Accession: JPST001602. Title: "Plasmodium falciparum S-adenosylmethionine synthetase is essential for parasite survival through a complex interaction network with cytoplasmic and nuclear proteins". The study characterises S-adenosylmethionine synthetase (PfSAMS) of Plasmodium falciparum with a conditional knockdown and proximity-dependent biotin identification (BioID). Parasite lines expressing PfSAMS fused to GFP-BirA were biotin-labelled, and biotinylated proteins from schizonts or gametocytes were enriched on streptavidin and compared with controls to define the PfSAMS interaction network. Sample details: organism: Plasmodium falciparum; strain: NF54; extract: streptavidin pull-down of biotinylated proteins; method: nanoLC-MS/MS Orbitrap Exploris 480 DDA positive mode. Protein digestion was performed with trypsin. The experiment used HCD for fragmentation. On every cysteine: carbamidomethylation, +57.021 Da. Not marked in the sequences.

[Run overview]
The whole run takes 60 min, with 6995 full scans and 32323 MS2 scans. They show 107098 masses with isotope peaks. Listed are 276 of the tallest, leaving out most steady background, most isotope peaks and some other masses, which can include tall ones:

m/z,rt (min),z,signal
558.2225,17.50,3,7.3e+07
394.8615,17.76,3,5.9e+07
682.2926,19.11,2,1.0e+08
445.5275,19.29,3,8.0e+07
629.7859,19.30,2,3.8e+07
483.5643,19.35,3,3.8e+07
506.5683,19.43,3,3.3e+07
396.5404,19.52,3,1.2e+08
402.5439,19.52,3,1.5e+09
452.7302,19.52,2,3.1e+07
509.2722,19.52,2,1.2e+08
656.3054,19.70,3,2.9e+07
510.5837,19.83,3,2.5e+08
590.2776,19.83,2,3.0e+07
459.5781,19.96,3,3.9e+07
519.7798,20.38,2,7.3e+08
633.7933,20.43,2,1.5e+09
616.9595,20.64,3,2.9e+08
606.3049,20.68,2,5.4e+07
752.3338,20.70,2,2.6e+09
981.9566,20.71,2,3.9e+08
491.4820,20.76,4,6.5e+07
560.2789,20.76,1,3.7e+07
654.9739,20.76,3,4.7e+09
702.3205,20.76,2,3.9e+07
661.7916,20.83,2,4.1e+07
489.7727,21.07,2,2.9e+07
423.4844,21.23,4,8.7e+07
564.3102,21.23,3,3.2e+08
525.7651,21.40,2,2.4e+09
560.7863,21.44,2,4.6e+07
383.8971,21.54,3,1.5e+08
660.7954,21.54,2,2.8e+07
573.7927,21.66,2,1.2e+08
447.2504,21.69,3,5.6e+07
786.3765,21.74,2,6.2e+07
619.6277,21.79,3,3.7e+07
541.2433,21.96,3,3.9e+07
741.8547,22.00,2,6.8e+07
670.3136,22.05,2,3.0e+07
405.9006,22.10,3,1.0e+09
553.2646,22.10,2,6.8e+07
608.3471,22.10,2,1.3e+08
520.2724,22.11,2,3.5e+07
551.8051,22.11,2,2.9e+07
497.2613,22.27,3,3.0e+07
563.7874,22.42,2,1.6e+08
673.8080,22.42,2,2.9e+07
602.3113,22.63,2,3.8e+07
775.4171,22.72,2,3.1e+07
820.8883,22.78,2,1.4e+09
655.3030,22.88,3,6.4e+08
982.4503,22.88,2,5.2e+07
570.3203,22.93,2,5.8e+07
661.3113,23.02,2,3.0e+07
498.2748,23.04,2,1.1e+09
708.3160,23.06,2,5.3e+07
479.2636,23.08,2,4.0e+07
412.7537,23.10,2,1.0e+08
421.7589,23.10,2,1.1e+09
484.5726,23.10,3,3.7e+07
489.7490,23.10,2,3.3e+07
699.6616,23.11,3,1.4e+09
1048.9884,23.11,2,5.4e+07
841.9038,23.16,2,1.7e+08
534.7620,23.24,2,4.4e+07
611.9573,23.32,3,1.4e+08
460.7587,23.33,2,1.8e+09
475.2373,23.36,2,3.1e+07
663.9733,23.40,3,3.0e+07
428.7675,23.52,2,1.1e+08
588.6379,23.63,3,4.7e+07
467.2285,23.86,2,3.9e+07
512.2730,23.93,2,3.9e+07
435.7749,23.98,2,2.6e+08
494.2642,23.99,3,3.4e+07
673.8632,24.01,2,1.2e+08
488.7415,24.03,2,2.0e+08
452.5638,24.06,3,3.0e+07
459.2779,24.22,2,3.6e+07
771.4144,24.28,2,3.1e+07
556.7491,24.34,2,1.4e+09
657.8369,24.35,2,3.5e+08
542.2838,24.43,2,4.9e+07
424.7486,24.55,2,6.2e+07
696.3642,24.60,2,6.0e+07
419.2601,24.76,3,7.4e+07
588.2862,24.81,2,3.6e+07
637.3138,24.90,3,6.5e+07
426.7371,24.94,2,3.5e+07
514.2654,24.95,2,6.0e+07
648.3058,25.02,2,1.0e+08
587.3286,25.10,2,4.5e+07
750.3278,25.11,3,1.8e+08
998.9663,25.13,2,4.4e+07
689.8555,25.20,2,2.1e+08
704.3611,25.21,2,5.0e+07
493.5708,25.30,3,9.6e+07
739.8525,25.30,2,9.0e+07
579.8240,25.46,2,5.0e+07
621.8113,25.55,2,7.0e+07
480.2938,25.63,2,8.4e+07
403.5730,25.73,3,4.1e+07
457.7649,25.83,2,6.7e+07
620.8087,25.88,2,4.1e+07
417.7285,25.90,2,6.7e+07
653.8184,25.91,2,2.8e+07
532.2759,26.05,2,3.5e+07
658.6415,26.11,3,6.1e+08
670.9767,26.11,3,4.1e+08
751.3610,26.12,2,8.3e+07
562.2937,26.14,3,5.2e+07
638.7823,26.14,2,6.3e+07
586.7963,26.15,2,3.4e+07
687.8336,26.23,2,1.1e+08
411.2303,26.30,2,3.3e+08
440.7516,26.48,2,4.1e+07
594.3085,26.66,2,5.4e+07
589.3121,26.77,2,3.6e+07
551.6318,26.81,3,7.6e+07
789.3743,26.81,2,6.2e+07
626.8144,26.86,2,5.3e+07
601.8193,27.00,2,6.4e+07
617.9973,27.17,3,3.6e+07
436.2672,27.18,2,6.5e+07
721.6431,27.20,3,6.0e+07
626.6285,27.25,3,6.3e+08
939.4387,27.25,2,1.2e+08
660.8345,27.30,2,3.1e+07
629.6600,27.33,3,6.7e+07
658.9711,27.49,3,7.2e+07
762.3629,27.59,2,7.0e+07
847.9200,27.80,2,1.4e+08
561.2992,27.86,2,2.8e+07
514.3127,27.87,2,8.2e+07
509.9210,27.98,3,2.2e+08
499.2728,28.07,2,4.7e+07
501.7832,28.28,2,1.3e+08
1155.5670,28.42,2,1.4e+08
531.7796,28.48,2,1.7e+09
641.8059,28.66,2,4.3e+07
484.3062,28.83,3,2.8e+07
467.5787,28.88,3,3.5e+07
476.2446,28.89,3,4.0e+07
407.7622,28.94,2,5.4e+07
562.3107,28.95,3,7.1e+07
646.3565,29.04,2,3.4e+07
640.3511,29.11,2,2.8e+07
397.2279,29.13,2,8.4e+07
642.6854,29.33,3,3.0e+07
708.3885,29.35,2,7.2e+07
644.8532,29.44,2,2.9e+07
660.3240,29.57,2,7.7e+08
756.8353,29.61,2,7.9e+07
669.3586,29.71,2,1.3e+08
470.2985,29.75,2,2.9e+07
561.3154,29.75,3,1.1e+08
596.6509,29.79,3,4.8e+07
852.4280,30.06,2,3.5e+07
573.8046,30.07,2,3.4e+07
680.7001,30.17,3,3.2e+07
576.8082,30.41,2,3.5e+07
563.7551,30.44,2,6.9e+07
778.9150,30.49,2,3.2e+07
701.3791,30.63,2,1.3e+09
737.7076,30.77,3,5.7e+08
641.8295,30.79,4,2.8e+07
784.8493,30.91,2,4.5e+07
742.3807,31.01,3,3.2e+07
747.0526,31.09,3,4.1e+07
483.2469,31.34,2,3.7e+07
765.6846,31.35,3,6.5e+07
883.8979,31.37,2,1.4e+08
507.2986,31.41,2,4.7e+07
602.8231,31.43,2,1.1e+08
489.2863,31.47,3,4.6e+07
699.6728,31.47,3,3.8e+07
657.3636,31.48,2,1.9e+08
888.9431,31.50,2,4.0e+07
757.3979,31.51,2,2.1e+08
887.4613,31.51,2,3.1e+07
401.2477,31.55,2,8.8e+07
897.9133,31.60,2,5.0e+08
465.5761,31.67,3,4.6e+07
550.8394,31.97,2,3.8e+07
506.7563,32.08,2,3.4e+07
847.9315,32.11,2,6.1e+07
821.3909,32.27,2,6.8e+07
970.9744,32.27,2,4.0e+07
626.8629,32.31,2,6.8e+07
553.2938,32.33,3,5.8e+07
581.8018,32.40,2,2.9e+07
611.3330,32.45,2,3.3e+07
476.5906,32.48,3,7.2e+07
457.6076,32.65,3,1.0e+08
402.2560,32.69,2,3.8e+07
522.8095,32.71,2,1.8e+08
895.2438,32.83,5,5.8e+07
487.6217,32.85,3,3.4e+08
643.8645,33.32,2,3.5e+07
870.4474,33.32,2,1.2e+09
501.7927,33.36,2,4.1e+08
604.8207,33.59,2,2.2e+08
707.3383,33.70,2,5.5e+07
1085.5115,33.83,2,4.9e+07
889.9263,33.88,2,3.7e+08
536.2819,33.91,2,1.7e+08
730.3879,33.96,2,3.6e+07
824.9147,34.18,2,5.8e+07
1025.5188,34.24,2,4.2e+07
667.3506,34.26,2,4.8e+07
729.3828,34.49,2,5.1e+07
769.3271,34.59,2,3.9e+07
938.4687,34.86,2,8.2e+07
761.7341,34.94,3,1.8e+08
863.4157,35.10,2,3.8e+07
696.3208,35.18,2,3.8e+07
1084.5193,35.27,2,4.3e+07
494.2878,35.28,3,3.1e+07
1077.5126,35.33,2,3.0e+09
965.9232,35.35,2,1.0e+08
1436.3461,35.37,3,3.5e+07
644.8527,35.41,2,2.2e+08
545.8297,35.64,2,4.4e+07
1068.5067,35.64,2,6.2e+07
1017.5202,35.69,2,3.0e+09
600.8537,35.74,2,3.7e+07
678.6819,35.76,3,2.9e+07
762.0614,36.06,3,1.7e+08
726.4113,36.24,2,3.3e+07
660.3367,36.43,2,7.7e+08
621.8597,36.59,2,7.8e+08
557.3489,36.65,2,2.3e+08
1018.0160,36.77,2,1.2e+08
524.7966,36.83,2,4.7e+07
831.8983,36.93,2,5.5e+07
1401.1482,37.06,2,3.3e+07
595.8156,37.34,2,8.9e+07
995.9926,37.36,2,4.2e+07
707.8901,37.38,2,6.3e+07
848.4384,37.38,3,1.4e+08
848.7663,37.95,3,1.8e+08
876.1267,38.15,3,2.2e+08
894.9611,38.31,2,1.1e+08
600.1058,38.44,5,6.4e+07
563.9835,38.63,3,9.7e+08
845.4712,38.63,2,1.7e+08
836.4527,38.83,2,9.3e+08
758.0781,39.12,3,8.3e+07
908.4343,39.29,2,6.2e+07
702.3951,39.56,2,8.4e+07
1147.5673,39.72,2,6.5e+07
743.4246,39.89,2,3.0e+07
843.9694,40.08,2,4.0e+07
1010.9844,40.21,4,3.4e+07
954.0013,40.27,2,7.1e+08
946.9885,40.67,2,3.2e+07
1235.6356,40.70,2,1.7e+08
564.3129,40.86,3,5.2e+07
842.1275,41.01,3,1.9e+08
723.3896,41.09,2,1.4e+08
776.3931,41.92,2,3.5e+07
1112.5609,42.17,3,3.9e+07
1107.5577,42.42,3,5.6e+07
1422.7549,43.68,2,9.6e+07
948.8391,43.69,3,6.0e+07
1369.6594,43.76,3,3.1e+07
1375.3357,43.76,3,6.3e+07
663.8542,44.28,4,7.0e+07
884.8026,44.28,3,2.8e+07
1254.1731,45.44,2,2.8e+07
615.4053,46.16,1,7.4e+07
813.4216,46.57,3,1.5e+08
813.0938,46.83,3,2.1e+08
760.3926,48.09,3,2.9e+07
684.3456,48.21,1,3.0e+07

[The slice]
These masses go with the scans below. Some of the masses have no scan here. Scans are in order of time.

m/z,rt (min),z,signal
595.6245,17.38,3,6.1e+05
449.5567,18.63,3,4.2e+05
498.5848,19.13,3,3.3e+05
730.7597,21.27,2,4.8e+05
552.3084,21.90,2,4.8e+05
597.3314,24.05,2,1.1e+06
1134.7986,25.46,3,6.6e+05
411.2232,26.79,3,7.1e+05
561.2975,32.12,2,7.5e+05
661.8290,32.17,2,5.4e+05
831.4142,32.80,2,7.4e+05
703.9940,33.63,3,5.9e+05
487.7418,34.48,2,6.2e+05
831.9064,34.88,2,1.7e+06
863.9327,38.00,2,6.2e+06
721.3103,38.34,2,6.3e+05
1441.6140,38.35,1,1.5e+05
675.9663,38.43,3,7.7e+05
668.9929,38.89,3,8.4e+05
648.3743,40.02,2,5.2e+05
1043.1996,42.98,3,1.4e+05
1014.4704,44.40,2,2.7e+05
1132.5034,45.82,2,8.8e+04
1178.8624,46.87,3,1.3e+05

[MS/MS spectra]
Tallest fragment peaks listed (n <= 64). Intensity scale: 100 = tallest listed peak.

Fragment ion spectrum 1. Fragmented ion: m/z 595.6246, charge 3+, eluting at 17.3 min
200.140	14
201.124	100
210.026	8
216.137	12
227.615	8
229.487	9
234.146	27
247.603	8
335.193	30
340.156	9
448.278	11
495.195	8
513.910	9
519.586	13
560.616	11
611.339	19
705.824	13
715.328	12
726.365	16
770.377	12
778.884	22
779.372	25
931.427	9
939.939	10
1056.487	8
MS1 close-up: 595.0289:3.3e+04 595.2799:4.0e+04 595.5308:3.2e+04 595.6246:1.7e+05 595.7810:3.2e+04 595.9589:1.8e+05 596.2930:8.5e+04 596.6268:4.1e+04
What it could be:
  DIKEDKDTNDYITSK 99%
Peaks accounted for:
m/z 201.124: a2
m/z 335.193: y3
m/z 234.146: y2
m/z 778.884: y13++
m/z 611.339: y5
m/z 726.365: y6
m/z 519.586: y13+++
m/z 705.824: y12-H2O++
m/z 216.137: y2-H2O
m/z 448.278: y4
m/z 1056.487: y9

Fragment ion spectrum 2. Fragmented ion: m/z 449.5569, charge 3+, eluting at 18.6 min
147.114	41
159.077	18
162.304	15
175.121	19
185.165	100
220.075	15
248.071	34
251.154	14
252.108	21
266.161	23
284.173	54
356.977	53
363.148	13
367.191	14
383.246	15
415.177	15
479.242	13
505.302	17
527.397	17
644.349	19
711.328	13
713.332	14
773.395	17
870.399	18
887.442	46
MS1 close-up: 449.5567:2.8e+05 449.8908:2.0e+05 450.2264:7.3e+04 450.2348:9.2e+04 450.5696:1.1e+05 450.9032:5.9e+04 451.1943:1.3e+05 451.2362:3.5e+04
What it could be:
  VISCNENFVHK 99%
Peaks accounted for:
m/z 185.165: a2
m/z 284.173: y2
m/z 887.442: y7
m/z 147.114: y1
m/z 248.071: SC internal
m/z 266.161: y2-H2O
m/z 644.349: y5
m/z 773.395: y6
m/z 220.075: SC-CO internal
m/z 383.246: y3

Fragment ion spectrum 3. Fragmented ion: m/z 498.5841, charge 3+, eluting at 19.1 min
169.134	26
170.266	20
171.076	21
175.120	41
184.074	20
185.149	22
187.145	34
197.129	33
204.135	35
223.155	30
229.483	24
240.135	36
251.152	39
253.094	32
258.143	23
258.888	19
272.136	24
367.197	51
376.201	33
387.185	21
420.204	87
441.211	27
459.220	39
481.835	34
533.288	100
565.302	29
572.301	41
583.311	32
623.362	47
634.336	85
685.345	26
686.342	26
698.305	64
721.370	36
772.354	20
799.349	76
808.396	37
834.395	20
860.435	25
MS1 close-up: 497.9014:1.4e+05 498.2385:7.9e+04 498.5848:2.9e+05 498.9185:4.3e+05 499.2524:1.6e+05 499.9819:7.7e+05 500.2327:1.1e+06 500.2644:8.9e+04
What it could be:
  KENSINSSTLMNR 99%
Peaks accounted for:
m/z 533.288: y4
m/z 420.204: y3
m/z 634.336: y5
m/z 175.120: y1
m/z 572.301: b5
m/z 459.220: b4
m/z 808.396: y7
m/z 240.135: b2-H2O
m/z 721.370: y6
m/z 441.211: b4-H2O
m/z 686.342: b6
m/z 272.136: y2-NH3
m/z 258.143: b2

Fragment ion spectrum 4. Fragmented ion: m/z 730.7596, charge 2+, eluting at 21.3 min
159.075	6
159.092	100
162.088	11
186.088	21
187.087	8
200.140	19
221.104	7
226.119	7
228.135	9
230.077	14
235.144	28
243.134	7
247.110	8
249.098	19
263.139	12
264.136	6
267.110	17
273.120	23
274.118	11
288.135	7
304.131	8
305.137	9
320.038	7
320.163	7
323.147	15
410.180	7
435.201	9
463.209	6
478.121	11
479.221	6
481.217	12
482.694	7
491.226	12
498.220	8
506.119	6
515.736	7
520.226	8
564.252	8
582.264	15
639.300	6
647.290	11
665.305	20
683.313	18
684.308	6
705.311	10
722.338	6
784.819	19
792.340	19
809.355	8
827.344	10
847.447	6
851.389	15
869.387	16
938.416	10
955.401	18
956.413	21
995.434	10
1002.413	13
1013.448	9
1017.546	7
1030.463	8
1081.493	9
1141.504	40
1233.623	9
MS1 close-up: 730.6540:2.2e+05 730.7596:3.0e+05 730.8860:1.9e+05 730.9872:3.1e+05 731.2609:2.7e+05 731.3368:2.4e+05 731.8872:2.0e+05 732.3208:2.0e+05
What it could be: unidentified

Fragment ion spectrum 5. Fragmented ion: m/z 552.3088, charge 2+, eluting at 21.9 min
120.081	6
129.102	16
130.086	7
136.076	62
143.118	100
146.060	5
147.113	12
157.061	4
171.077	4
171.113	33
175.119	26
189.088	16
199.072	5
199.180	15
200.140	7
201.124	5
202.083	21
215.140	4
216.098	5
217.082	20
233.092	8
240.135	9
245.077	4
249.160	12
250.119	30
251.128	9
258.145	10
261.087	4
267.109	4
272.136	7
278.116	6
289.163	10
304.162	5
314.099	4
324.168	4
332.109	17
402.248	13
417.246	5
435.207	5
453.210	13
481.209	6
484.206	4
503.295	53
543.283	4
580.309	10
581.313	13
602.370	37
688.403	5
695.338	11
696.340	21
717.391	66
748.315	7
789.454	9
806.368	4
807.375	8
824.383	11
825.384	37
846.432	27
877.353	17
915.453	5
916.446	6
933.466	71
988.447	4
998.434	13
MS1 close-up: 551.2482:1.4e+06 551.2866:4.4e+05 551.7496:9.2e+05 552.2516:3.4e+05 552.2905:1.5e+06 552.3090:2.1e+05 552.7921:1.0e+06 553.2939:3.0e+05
What it could be:
  SNITNVTNIK 90%
Peaks accounted for:
m/z 202.083: b2
m/z 129.102: y1-H2O
m/z 147.113: y1
m/z 789.454: y7
m/z 130.086: y1-NH3
m/z 688.403: y6
Further peaks fit a co-eluting peptide: NYEDYIER (2+, m/z 551.25): y1 175.119, b2 278.116, y2 304.162, y3 417.246, y4 580.309, y5 695.338, y6 824.383

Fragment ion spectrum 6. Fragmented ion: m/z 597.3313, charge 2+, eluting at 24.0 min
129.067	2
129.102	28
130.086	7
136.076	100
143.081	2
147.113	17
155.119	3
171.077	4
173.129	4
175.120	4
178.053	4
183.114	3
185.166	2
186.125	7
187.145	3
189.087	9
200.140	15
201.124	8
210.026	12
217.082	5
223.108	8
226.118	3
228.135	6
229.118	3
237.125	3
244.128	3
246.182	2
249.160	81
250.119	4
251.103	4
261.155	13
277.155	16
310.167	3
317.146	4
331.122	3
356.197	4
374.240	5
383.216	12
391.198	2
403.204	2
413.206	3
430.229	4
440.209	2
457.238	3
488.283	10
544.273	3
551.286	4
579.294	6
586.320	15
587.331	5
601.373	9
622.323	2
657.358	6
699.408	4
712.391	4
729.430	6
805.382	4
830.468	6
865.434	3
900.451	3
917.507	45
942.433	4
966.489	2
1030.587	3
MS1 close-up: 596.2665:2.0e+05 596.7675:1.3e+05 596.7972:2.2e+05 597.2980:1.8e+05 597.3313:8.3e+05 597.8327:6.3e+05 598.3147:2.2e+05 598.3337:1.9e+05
What it could be:
  YISTQLNINK 99%
Peaks accounted for:
m/z 136.076: imm(Y)
m/z 249.160: a2
m/z 917.507: y8
m/z 129.102: y1-H2O
m/z 147.113: y1
m/z 277.155: b2
m/z 200.140: LN-CO internal
m/z 261.155: y2
m/z 488.283: y4
m/z 601.373: y5
m/z 189.087: ST internal
m/z 201.124: IS internal
m/z 130.086: y1-NH3
m/z 830.468: y7
m/z 729.430: y6
m/z 228.135: LN internal
m/z 374.240: y3
m/z 171.077: ST-H2O internal
m/z 317.146: STQ internal
m/z 712.391: y6-NH3
m/z 430.229: ISTQ internal
m/z 173.129: IS-CO internal
m/z 457.238: TQLN internal
m/z 1030.587: y9
m/z 244.128: y2-NH3
m/z 183.114: IS-H2O internal

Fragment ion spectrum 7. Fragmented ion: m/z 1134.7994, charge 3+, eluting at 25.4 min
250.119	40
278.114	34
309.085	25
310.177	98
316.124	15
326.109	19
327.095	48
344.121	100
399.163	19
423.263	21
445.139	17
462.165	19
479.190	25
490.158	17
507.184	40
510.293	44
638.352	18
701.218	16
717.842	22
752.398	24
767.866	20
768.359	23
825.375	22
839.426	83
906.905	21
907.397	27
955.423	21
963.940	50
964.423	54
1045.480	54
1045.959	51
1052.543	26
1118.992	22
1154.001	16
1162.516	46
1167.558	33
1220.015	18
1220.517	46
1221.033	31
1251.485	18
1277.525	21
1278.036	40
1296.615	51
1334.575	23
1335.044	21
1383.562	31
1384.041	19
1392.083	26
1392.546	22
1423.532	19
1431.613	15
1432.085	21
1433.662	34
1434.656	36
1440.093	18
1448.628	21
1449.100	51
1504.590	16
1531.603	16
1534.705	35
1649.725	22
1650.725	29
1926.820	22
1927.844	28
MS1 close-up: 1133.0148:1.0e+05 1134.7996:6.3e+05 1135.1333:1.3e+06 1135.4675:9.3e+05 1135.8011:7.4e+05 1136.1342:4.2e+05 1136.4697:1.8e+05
What it could be:
  DNNYNNNDDSFYNYDTHEDNVSNQSIYK 99%
Peaks accounted for:
m/z 344.121: b3
m/z 310.177: y2
m/z 839.426: y7
m/z 1296.615: y11
m/z 963.940: y16++
m/z 327.095: b3-NH3
m/z 1162.516: y19++
m/z 1220.517: y20++ M+1
m/z 510.293: y4
m/z 1278.036: y21++ M+1
m/z 250.119: NY-CO internal
m/z 507.184: b4
m/z 1434.656: y12 M+1
m/z 1534.705: y13
m/z 1433.662: y12
m/z 278.114: NY internal
m/z 1167.558: y10
m/z 1650.725: y14 M+1
m/z 1052.543: y9
m/z 479.190: a4
m/z 752.398: y6
m/z 1334.575: y22++
m/z 1649.725: y14
m/z 1118.992: y18++
m/z 825.375: y14++
m/z 1926.820: y16
m/z 1448.628: y24++
m/z 423.263: y3
m/z 955.423: y16-NH3++
m/z 1277.525: y21++
m/z 906.905: y15++
m/z 767.866: y13++
m/z 326.109: b3-H2O
m/z 638.352: y5
m/z 1220.015: y20++
m/z 1440.093: y24-NH3++
m/z 490.158: b4-NH3
m/z 1154.001: y19-NH3++
m/z 316.124: a3

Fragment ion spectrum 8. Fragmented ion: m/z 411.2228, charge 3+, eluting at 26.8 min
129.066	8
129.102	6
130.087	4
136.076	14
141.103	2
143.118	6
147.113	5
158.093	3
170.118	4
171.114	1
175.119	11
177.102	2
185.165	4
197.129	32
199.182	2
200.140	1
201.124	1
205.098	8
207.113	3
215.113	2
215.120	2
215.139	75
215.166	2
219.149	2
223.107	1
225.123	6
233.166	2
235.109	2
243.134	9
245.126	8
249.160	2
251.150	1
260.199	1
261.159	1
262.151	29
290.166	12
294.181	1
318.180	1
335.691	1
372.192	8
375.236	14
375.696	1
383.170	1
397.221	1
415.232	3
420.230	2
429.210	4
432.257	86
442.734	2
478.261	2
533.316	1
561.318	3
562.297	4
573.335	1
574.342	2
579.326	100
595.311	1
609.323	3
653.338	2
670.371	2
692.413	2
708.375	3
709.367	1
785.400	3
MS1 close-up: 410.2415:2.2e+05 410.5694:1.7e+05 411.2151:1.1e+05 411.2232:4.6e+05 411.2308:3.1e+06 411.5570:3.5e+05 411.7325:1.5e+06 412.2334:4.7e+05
What it could be:
  LYAVDHLCIK 90%
Peaks accounted for:
m/z 136.076: imm(Y)
m/z 129.102: y1-H2O
m/z 147.113: y1
m/z 562.297: b5
m/z 130.087: y1-NH3
m/z 785.400: y6
m/z 249.160: a2
m/z 653.338: y5-NH3
m/z 442.734: y7++
m/z 670.371: y5
m/z 478.261: y8++
m/z 420.230: y3
m/z 533.316: y4
m/z 260.199: y2
m/z 335.691: y5++
Further peaks fit a co-eluting peptide: EIFGISR (2+, m/z 411.23): y1 175.119, b2 243.134, y2 262.151, y3 375.236, y4 432.257, y5 579.326, y6 692.413

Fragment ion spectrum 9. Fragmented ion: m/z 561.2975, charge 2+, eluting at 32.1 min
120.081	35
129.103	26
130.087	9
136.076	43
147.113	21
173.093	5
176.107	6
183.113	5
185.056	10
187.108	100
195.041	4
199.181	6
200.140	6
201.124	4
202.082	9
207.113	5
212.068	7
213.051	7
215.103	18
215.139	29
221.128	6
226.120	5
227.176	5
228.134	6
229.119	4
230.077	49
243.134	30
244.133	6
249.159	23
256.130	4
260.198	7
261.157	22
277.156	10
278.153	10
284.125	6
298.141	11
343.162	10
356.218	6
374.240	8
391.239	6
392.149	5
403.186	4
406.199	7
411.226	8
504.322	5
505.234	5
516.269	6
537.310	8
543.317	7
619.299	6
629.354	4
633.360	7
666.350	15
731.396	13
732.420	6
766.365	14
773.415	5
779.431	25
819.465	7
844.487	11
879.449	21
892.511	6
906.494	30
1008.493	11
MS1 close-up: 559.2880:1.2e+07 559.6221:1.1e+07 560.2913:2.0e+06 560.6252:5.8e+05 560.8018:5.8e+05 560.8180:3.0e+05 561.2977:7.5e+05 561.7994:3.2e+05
What it could be:
  DNILEYINK 99%
Peaks accounted for:
m/z 230.077: b2
m/z 136.076: imm(Y)
m/z 129.103: y1-H2O
m/z 779.431: y6
m/z 261.157: y2
m/z 147.113: y1
m/z 666.350: y5
m/z 343.162: b3
m/z 130.087: y1-NH3
m/z 202.082: a2
m/z 537.310: y4
m/z 374.240: y3
m/z 212.068: b2-H2O
m/z 213.051: b2-NH3
m/z 406.199: LEY internal
m/z 892.511: y7
m/z 244.133: y2-NH3
m/z 356.218: ILE internal

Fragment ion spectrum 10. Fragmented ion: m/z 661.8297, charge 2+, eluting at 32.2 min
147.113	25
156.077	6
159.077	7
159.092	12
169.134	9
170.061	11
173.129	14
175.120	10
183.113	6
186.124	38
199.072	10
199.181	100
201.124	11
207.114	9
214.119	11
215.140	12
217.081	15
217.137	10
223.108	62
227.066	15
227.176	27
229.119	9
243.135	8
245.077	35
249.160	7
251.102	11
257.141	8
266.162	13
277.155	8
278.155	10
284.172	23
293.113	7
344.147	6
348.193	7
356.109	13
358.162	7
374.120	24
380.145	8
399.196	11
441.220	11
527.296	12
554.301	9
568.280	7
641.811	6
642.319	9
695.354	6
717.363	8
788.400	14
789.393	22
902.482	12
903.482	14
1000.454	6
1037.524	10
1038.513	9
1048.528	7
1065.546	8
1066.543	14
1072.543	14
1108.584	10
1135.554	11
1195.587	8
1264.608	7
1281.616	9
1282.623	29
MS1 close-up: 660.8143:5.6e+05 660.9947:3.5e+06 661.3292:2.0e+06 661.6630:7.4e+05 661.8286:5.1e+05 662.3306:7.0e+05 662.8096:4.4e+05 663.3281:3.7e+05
What it could be:
  SYGNLAYLYMK 99%
Peaks accounted for:
m/z 223.108: a2
m/z 147.113: y1
m/z 1072.543: y9
m/z 788.400: y6
m/z 251.102: b2
m/z 441.220: y3
m/z 278.155: y2
m/z 554.301: y4
m/z 717.363: y5

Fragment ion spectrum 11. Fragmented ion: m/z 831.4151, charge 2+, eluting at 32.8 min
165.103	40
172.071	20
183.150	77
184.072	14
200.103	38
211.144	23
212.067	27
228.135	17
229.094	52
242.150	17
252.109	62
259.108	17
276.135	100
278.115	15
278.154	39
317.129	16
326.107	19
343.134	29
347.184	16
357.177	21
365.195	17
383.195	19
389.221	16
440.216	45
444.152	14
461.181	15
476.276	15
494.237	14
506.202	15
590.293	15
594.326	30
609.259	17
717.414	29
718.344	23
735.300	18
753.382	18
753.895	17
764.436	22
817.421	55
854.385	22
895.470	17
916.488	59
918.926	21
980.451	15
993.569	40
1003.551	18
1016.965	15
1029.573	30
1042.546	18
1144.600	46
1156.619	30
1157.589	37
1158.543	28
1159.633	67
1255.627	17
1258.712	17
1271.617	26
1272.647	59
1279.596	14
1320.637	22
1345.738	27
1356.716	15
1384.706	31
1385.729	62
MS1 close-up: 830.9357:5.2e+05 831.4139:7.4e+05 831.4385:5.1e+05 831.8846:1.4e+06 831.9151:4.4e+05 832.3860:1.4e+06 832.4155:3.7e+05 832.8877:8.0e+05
What it could be:
  NGGNYYYILQTDIK 99%
Peaks accounted for:
m/z 229.094: b3
m/z 993.569: y8
m/z 1156.619: y9
m/z 343.134: b4
m/z 717.414: y6
m/z 212.067: b3-NH3
m/z 172.071: b2
m/z 326.107: b4-NH3
m/z 476.276: y4
m/z 506.202: b5
Further peaks fit a co-eluting peptide: NNNYDFMAVYNVAK (2+, m/z 831.88): y5 594.326, y7 764.436, y8 895.470, y9 1042.546, y11 1320.637

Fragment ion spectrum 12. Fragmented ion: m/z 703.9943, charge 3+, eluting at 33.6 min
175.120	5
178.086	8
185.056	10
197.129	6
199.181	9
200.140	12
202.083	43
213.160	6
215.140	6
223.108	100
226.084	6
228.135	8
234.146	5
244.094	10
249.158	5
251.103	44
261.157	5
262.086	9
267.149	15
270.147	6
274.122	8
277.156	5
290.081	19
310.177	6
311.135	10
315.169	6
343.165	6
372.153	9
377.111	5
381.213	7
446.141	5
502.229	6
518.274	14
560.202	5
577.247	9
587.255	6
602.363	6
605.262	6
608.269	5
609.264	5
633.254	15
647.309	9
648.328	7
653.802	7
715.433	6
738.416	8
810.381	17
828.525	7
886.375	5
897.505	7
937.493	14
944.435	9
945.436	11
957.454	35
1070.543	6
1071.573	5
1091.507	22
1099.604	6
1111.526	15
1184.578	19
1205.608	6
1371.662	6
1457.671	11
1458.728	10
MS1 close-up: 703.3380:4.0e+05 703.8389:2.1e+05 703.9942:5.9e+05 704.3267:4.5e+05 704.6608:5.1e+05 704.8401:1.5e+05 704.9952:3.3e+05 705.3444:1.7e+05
What it could be:
  SYICESSVNIFYEHFSK 99%
Peaks accounted for:
m/z 223.108: a2
m/z 251.103: b2
m/z 957.454: y7
m/z 1184.578: y9
m/z 810.381: y6
m/z 518.274: y4
m/z 647.309: y5
m/z 381.213: y3
m/z 1070.543: y8
m/z 234.146: y2
m/z 377.111: CES internal

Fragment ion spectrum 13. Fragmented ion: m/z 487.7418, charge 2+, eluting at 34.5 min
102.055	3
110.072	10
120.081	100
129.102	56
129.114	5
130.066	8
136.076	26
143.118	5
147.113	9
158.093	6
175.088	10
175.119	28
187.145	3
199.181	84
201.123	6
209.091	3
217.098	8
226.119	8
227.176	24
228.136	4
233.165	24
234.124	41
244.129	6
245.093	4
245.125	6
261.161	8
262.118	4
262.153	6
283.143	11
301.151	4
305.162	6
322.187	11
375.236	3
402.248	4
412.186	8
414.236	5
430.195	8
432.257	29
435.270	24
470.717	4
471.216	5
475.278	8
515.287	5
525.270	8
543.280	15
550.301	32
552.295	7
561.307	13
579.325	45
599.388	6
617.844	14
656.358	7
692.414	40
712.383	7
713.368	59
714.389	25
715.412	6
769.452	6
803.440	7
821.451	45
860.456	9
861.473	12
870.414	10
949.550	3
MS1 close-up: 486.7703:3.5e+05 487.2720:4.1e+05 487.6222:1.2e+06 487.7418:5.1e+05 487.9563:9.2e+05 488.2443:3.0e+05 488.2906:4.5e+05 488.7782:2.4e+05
What it could be:
  NFYDIFR 99%
Peaks accounted for:
m/z 120.081: imm(F)
m/z 713.368: y5
m/z 234.124: a2
m/z 550.301: y4
m/z 175.119: y1
m/z 136.076: imm(Y)
m/z 435.270: y3
m/z 322.187: y2
m/z 158.093: y1-NH3
m/z 305.162: y2-NH3
m/z 129.114: imm(R)
m/z 262.118: b2
m/z 245.093: b2-NH3
Further peaks fit a co-eluting peptide: LIIGDKEIFGISR (3+, m/z 487.62): b2 227.176, y2 262.153, y3 375.236, y4 432.257, y5 579.325, y6 692.414, y7 821.451, y8 949.550

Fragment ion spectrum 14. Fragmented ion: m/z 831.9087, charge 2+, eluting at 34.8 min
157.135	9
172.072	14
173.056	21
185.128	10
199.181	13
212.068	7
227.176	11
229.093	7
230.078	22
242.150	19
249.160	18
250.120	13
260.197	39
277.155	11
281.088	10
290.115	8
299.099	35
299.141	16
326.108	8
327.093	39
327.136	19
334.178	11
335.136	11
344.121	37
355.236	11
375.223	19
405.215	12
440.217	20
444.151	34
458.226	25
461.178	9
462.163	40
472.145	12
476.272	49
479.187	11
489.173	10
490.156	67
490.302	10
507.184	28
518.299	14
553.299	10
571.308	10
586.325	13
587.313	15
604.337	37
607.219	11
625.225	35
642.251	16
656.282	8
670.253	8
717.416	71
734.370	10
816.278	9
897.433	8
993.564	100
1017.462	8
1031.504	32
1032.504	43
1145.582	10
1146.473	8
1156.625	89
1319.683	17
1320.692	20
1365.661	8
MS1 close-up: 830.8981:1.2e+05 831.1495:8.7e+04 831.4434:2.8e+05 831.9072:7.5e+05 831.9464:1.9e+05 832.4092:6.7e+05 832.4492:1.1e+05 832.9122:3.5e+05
Relative to scan 11, the neutral mass is about 0.99 Da heavier. Recurring here: that scan's y4, y6, y8 and y9. Moved by the same mass: that scan's b2 to 173.056, b3 to 230.078, b4 to 344.121, b5 to 507.184.
What it could be:
  N[Deamidated]GGNYYYILQTDIK 90%
  NGGN[Deamidated]YYYILQTDIK 5%
Peaks accounted for (top candidate):
m/z 993.564: y8
m/z 1156.625: y9
m/z 717.416: y6
m/z 490.156: b5-NH3
m/z 476.272: y4
m/z 327.093: b4-NH3
m/z 260.197: y2
m/z 604.337: y5
m/z 344.121: b4
m/z 507.184: b5
m/z 458.226: LQTD internal
m/z 230.078: b3
m/z 173.056: b2
m/z 1320.692: y10 M+1
m/z 440.217: YYI internal
m/z 327.136: YY internal
m/z 375.223: y3
m/z 242.150: LQ internal
m/z 249.160: YI-CO internal
m/z 1319.683: y10
m/z 299.141: YY-CO internal
m/z 642.251: a6
m/z 518.299: YILQ internal
m/z 172.072: GN internal
m/z 199.181: IL-CO internal
m/z 586.325: y5-H2O
m/z 479.187: a5
m/z 355.236: ILQ internal
m/z 277.155: YI internal
m/z 335.136: GNY internal
m/z 227.176: IL internal
m/z 553.299: YYIL internal
m/z 489.173: b5-H2O
m/z 816.278: b7-NH3
m/z 670.253: b6
m/z 326.108: b4-H2O
m/z 212.068: b3-H2O
m/z 229.093: GGN internal

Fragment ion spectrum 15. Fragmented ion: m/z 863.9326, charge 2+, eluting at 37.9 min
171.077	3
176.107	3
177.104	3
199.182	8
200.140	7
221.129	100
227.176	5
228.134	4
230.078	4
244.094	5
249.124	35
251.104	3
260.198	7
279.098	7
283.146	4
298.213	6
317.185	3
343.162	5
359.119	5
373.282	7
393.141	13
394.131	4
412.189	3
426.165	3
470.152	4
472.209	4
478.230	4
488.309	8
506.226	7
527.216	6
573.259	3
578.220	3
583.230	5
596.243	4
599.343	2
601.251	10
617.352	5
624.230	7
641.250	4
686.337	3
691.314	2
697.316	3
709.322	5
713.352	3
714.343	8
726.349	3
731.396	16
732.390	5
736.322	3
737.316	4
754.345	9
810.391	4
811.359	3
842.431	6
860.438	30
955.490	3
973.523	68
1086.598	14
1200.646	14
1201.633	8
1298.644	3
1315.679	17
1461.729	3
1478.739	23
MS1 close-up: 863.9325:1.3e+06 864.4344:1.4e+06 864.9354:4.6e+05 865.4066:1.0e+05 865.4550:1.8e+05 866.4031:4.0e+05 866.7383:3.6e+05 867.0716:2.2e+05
What it could be:
  TFYDNILENEDLLK 99%
Peaks accounted for:
m/z 221.129: a2
m/z 973.523: y8
m/z 249.124: b2
m/z 860.438: y7
m/z 1478.739: y12
m/z 1315.679: y11
m/z 731.396: y6
m/z 1200.646: y10
m/z 1086.598: y9
m/z 393.141: YDN internal
m/z 754.345: b6
m/z 488.309: y4
m/z 199.182: IL-CO internal
m/z 506.226: YDNI internal
m/z 373.282: y3
m/z 260.198: y2
m/z 624.230: b5-NH3
m/z 200.140: NI-CO internal
m/z 279.098: YD internal
m/z 527.216: b4
m/z 842.431: y7-H2O
m/z 359.119: NED internal
m/z 343.162: DNI internal
m/z 617.352: y5
m/z 227.176: IL internal
m/z 244.094: EN internal
m/z 228.134: NI internal
m/z 230.078: DN internal
m/z 737.316: b6-NH3
m/z 412.189: b3
m/z 426.165: FYD internal
m/z 726.349: a6
m/z 251.104: YD-CO internal
m/z 1298.644: y11-NH3
m/z 599.343: y5-H2O

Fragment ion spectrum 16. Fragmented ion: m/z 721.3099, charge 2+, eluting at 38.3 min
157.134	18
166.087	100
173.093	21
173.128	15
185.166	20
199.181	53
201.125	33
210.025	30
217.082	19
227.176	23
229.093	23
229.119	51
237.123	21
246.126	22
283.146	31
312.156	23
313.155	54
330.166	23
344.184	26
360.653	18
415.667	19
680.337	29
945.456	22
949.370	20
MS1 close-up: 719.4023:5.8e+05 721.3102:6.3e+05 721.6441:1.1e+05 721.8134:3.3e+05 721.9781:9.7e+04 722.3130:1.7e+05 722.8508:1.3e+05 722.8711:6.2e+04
What it could be:
  IDTYMNNNYFF 99%
Peaks accounted for:
m/z 166.087: y1
m/z 313.155: y2
m/z 229.119: b2
m/z 201.125: a2
m/z 229.093: NN internal
m/z 330.166: b3
m/z 312.156: b3-H2O
m/z 217.082: DT internal

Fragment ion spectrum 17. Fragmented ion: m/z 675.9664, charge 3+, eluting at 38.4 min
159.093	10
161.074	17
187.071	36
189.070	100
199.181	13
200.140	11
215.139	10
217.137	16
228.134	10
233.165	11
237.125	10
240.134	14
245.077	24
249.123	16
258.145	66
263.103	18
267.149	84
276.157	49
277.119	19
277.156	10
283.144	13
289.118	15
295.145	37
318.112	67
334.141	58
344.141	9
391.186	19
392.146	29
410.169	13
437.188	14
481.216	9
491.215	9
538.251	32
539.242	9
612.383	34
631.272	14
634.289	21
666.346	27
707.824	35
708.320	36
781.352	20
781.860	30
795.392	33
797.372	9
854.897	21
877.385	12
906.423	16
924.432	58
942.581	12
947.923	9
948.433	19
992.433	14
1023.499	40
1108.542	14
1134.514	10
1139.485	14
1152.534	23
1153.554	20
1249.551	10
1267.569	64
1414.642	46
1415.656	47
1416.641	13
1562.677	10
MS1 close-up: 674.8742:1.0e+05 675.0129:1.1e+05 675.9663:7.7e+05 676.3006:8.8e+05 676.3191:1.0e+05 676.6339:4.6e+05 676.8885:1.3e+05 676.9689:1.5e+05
What it could be:
  MGEFFFDEVEEKFDEK 99%
Peaks accounted for:
m/z 189.070: b2
m/z 267.149: FF-CO internal
m/z 318.112: b3
m/z 258.145: y2-H2O
m/z 1267.569: y10
m/z 334.141: GEF internal
m/z 924.432: y7
m/z 276.157: y2
m/z 1415.656: y11 M+1
m/z 1414.642: y11
m/z 1023.499: y8
m/z 295.145: FF internal
m/z 708.320: y11++ M+1
m/z 187.071: GE internal
m/z 707.824: y11++
m/z 795.392: y6
m/z 538.251: y4
m/z 781.860: y12++ M+1
m/z 392.146: FDE internal
m/z 666.346: y5
m/z 245.077: DE internal
m/z 1152.534: y9
m/z 854.897: y13++
m/z 634.289: y10++
m/z 781.352: y12++
m/z 277.119: EF internal
m/z 391.186: y3
m/z 263.103: FD internal
m/z 161.074: a2
m/z 249.123: EF-CO internal
m/z 906.423: y7-H2O
m/z 410.169: FFD internal
m/z 1249.551: y10-H2O
m/z 947.923: y15++
m/z 491.215: FDEV internal

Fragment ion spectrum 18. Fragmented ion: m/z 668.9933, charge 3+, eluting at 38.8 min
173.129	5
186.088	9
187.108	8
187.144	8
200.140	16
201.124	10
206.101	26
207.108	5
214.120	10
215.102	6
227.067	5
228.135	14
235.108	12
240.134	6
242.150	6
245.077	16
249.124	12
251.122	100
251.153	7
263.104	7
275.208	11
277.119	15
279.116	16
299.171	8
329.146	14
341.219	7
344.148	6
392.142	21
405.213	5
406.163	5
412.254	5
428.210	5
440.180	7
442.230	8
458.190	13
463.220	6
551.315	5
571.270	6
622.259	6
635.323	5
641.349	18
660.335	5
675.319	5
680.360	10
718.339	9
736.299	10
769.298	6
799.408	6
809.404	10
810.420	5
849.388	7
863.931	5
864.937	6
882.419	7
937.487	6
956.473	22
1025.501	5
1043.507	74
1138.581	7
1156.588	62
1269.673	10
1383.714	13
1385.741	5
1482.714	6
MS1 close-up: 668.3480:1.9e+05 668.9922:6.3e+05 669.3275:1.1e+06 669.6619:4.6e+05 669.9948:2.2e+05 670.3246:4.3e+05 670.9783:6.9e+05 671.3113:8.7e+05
What it could be:
  MFEDVNILSFEEFEKK 99%
Peaks accounted for:
m/z 251.122: a2
m/z 1043.507: y8
m/z 1156.588: y9
m/z 956.473: y7
m/z 392.142: FED internal
m/z 200.140: NI-CO internal
m/z 245.077: ED internal
m/z 279.116: b2
m/z 277.119: FE internal
m/z 228.135: NI internal
m/z 329.146: DVN internal
m/z 1383.714: y11
m/z 458.190: EDVN internal
m/z 235.108: SF internal
m/z 249.124: FE-CO internal
m/z 275.208: y2
m/z 201.124: LS internal
m/z 736.299: b6
m/z 214.120: VN internal
m/z 680.360: y5
m/z 1269.673: y10
m/z 809.404: y6
m/z 187.108: DV-CO internal
m/z 442.230: DVNI internal
m/z 849.388: b7
m/z 341.219: NIL internal
m/z 1138.581: y9-H2O
m/z 344.148: EDV internal
m/z 622.259: b5
m/z 215.102: DV internal
m/z 799.408: y13++
m/z 863.931: y14++
m/z 173.129: LS-CO internal
m/z 227.067: ED-H2O internal
m/z 406.163: FEE internal
m/z 405.213: FEK internal
m/z 1025.501: y8-H2O
m/z 551.315: y4

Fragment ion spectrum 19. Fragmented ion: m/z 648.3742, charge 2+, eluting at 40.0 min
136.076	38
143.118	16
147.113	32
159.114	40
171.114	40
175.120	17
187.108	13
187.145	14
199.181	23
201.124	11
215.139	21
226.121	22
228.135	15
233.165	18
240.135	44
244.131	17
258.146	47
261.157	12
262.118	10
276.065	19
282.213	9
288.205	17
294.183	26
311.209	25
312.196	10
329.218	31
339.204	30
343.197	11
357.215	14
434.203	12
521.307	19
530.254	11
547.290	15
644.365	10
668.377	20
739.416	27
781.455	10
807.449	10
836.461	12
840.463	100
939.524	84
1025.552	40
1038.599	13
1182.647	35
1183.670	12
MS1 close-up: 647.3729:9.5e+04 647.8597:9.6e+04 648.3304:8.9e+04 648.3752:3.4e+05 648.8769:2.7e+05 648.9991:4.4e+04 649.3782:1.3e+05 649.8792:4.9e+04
What it could be:
  IGSVVTAFNIFK 99%
Peaks accounted for:
m/z 840.463: y7
m/z 939.524: y8
m/z 258.146: b3
m/z 240.135: b3-H2O
m/z 171.114: b2
m/z 159.114: SV-CO internal
m/z 1182.647: y11
m/z 147.113: y1
m/z 329.218: a4
m/z 339.204: b4-H2O
m/z 739.416: y6
m/z 294.183: y2
m/z 226.121: GSV-H2O internal
m/z 668.377: y5
m/z 521.307: y4
m/z 244.131: GSV internal
m/z 143.118: a2
m/z 228.135: NI internal
m/z 357.215: b4
m/z 1038.599: y9
m/z 187.108: SV internal
m/z 434.203: TAFN internal
m/z 343.197: GSVV internal
m/z 201.124: VT internal
m/z 262.118: FN internal

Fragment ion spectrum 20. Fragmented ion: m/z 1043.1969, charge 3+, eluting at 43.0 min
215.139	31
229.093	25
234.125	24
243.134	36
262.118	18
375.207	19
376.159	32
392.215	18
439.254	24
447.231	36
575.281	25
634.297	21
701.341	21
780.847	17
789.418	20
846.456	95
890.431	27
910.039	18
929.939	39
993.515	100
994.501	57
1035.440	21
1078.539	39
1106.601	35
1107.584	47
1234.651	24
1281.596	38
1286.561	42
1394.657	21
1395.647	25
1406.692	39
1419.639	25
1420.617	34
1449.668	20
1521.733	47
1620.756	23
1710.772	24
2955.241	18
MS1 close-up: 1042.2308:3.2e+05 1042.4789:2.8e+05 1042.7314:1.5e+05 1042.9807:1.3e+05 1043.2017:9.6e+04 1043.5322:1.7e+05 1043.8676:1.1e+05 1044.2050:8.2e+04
What it could be:
  ELLESDDKFGFIIVDGN[Deamidated]GALFGTIQGNTR 90%
Peaks accounted for:
m/z 993.515: y9
m/z 846.456: y8
m/z 1521.733: y15
m/z 1406.692: y14
m/z 1281.596: b11
m/z 243.134: b2
m/z 447.231: y4
m/z 1106.601: y10
m/z 215.139: a2
m/z 575.281: y5
m/z 1234.651: y12
m/z 1394.657: b12
m/z 789.418: y7

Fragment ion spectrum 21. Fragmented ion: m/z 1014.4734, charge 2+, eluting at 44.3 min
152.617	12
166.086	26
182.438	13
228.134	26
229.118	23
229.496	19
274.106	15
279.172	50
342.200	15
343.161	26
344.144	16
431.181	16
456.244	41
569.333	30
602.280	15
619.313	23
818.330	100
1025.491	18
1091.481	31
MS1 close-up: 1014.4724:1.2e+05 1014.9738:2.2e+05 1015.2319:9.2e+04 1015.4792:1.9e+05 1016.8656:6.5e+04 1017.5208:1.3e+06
What it could be:
  IDLNLYDEDVESDVELF 90%
Peaks accounted for:
m/z 279.172: y2
m/z 456.244: b4
m/z 1091.481: b9
m/z 569.333: b5
m/z 343.161: DLN internal
m/z 166.086: y1
m/z 228.134: LN internal
m/z 229.118: b2
m/z 344.144: EDV internal
m/z 431.181: DVES internal
m/z 342.200: b3

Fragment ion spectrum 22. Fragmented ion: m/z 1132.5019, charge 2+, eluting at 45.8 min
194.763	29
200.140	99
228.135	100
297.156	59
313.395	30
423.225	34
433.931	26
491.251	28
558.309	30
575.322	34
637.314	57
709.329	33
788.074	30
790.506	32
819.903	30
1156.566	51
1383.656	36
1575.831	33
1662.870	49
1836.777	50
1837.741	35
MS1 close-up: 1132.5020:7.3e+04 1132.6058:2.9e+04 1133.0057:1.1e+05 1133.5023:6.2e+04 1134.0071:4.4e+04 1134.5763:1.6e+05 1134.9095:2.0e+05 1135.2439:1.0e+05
What it could be: not identified

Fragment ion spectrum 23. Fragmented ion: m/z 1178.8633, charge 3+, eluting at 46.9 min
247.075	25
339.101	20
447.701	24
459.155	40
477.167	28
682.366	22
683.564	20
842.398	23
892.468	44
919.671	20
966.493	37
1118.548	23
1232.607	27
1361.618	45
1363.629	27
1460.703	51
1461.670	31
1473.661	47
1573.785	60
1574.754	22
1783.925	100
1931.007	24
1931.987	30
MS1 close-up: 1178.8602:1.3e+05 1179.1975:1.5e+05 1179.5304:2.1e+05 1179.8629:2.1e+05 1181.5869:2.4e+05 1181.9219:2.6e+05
What it could be:
  DMETLGYEECNFDFPIIVENYLCHEQIR 90%
Peaks accounted for:
m/z 1783.925: y14
m/z 1573.785: y12
m/z 1460.703: y11
m/z 892.468: y14++
m/z 459.155: b4-H2O
m/z 477.167: b4
m/z 247.075: b2
m/z 1931.007: y15
m/z 1118.548: y8
m/z 842.398: y6
m/z 682.366: y5

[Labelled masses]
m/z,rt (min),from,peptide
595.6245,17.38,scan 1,DIKEDKDTNDYITSK
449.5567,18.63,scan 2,VISCNENFVHK
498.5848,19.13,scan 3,KENSINSSTLMNR
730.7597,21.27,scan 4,unknown
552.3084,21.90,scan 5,SNITNVTNIK
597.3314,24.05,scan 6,YISTQLNINK
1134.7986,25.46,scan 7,DNNYNNNDDSFYNYDTHEDNVSNQSIYK
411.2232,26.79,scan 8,LYAVDHLCIK
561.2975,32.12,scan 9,DNILEYINK
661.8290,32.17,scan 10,SYGNLAYLYMK
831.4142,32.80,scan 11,NGGNYYYILQTDIK
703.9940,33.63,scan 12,SYICESSVNIFYEHFSK
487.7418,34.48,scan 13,NFYDIFR
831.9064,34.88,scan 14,N[Deamidated]GGNYYYILQTDIK (site uncertain)
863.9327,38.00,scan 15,TFYDNILENEDLLK
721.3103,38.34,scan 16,IDTYMNNNYFF
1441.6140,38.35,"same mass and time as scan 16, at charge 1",IDTYMNNNYFF
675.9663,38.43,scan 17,MGEFFFDEVEEKFDEK
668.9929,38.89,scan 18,MFEDVNILSFEEFEKK
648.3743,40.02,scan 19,IGSVVTAFNIFK
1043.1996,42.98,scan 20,ELLESDDKFGFIIVDGN[Deamidated]GALFGTIQGNTR
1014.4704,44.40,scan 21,IDLNLYDEDVESDVELF
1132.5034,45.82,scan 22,unknown
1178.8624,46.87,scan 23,DMETLGYEECNFDFPIIVENYLCHEQIR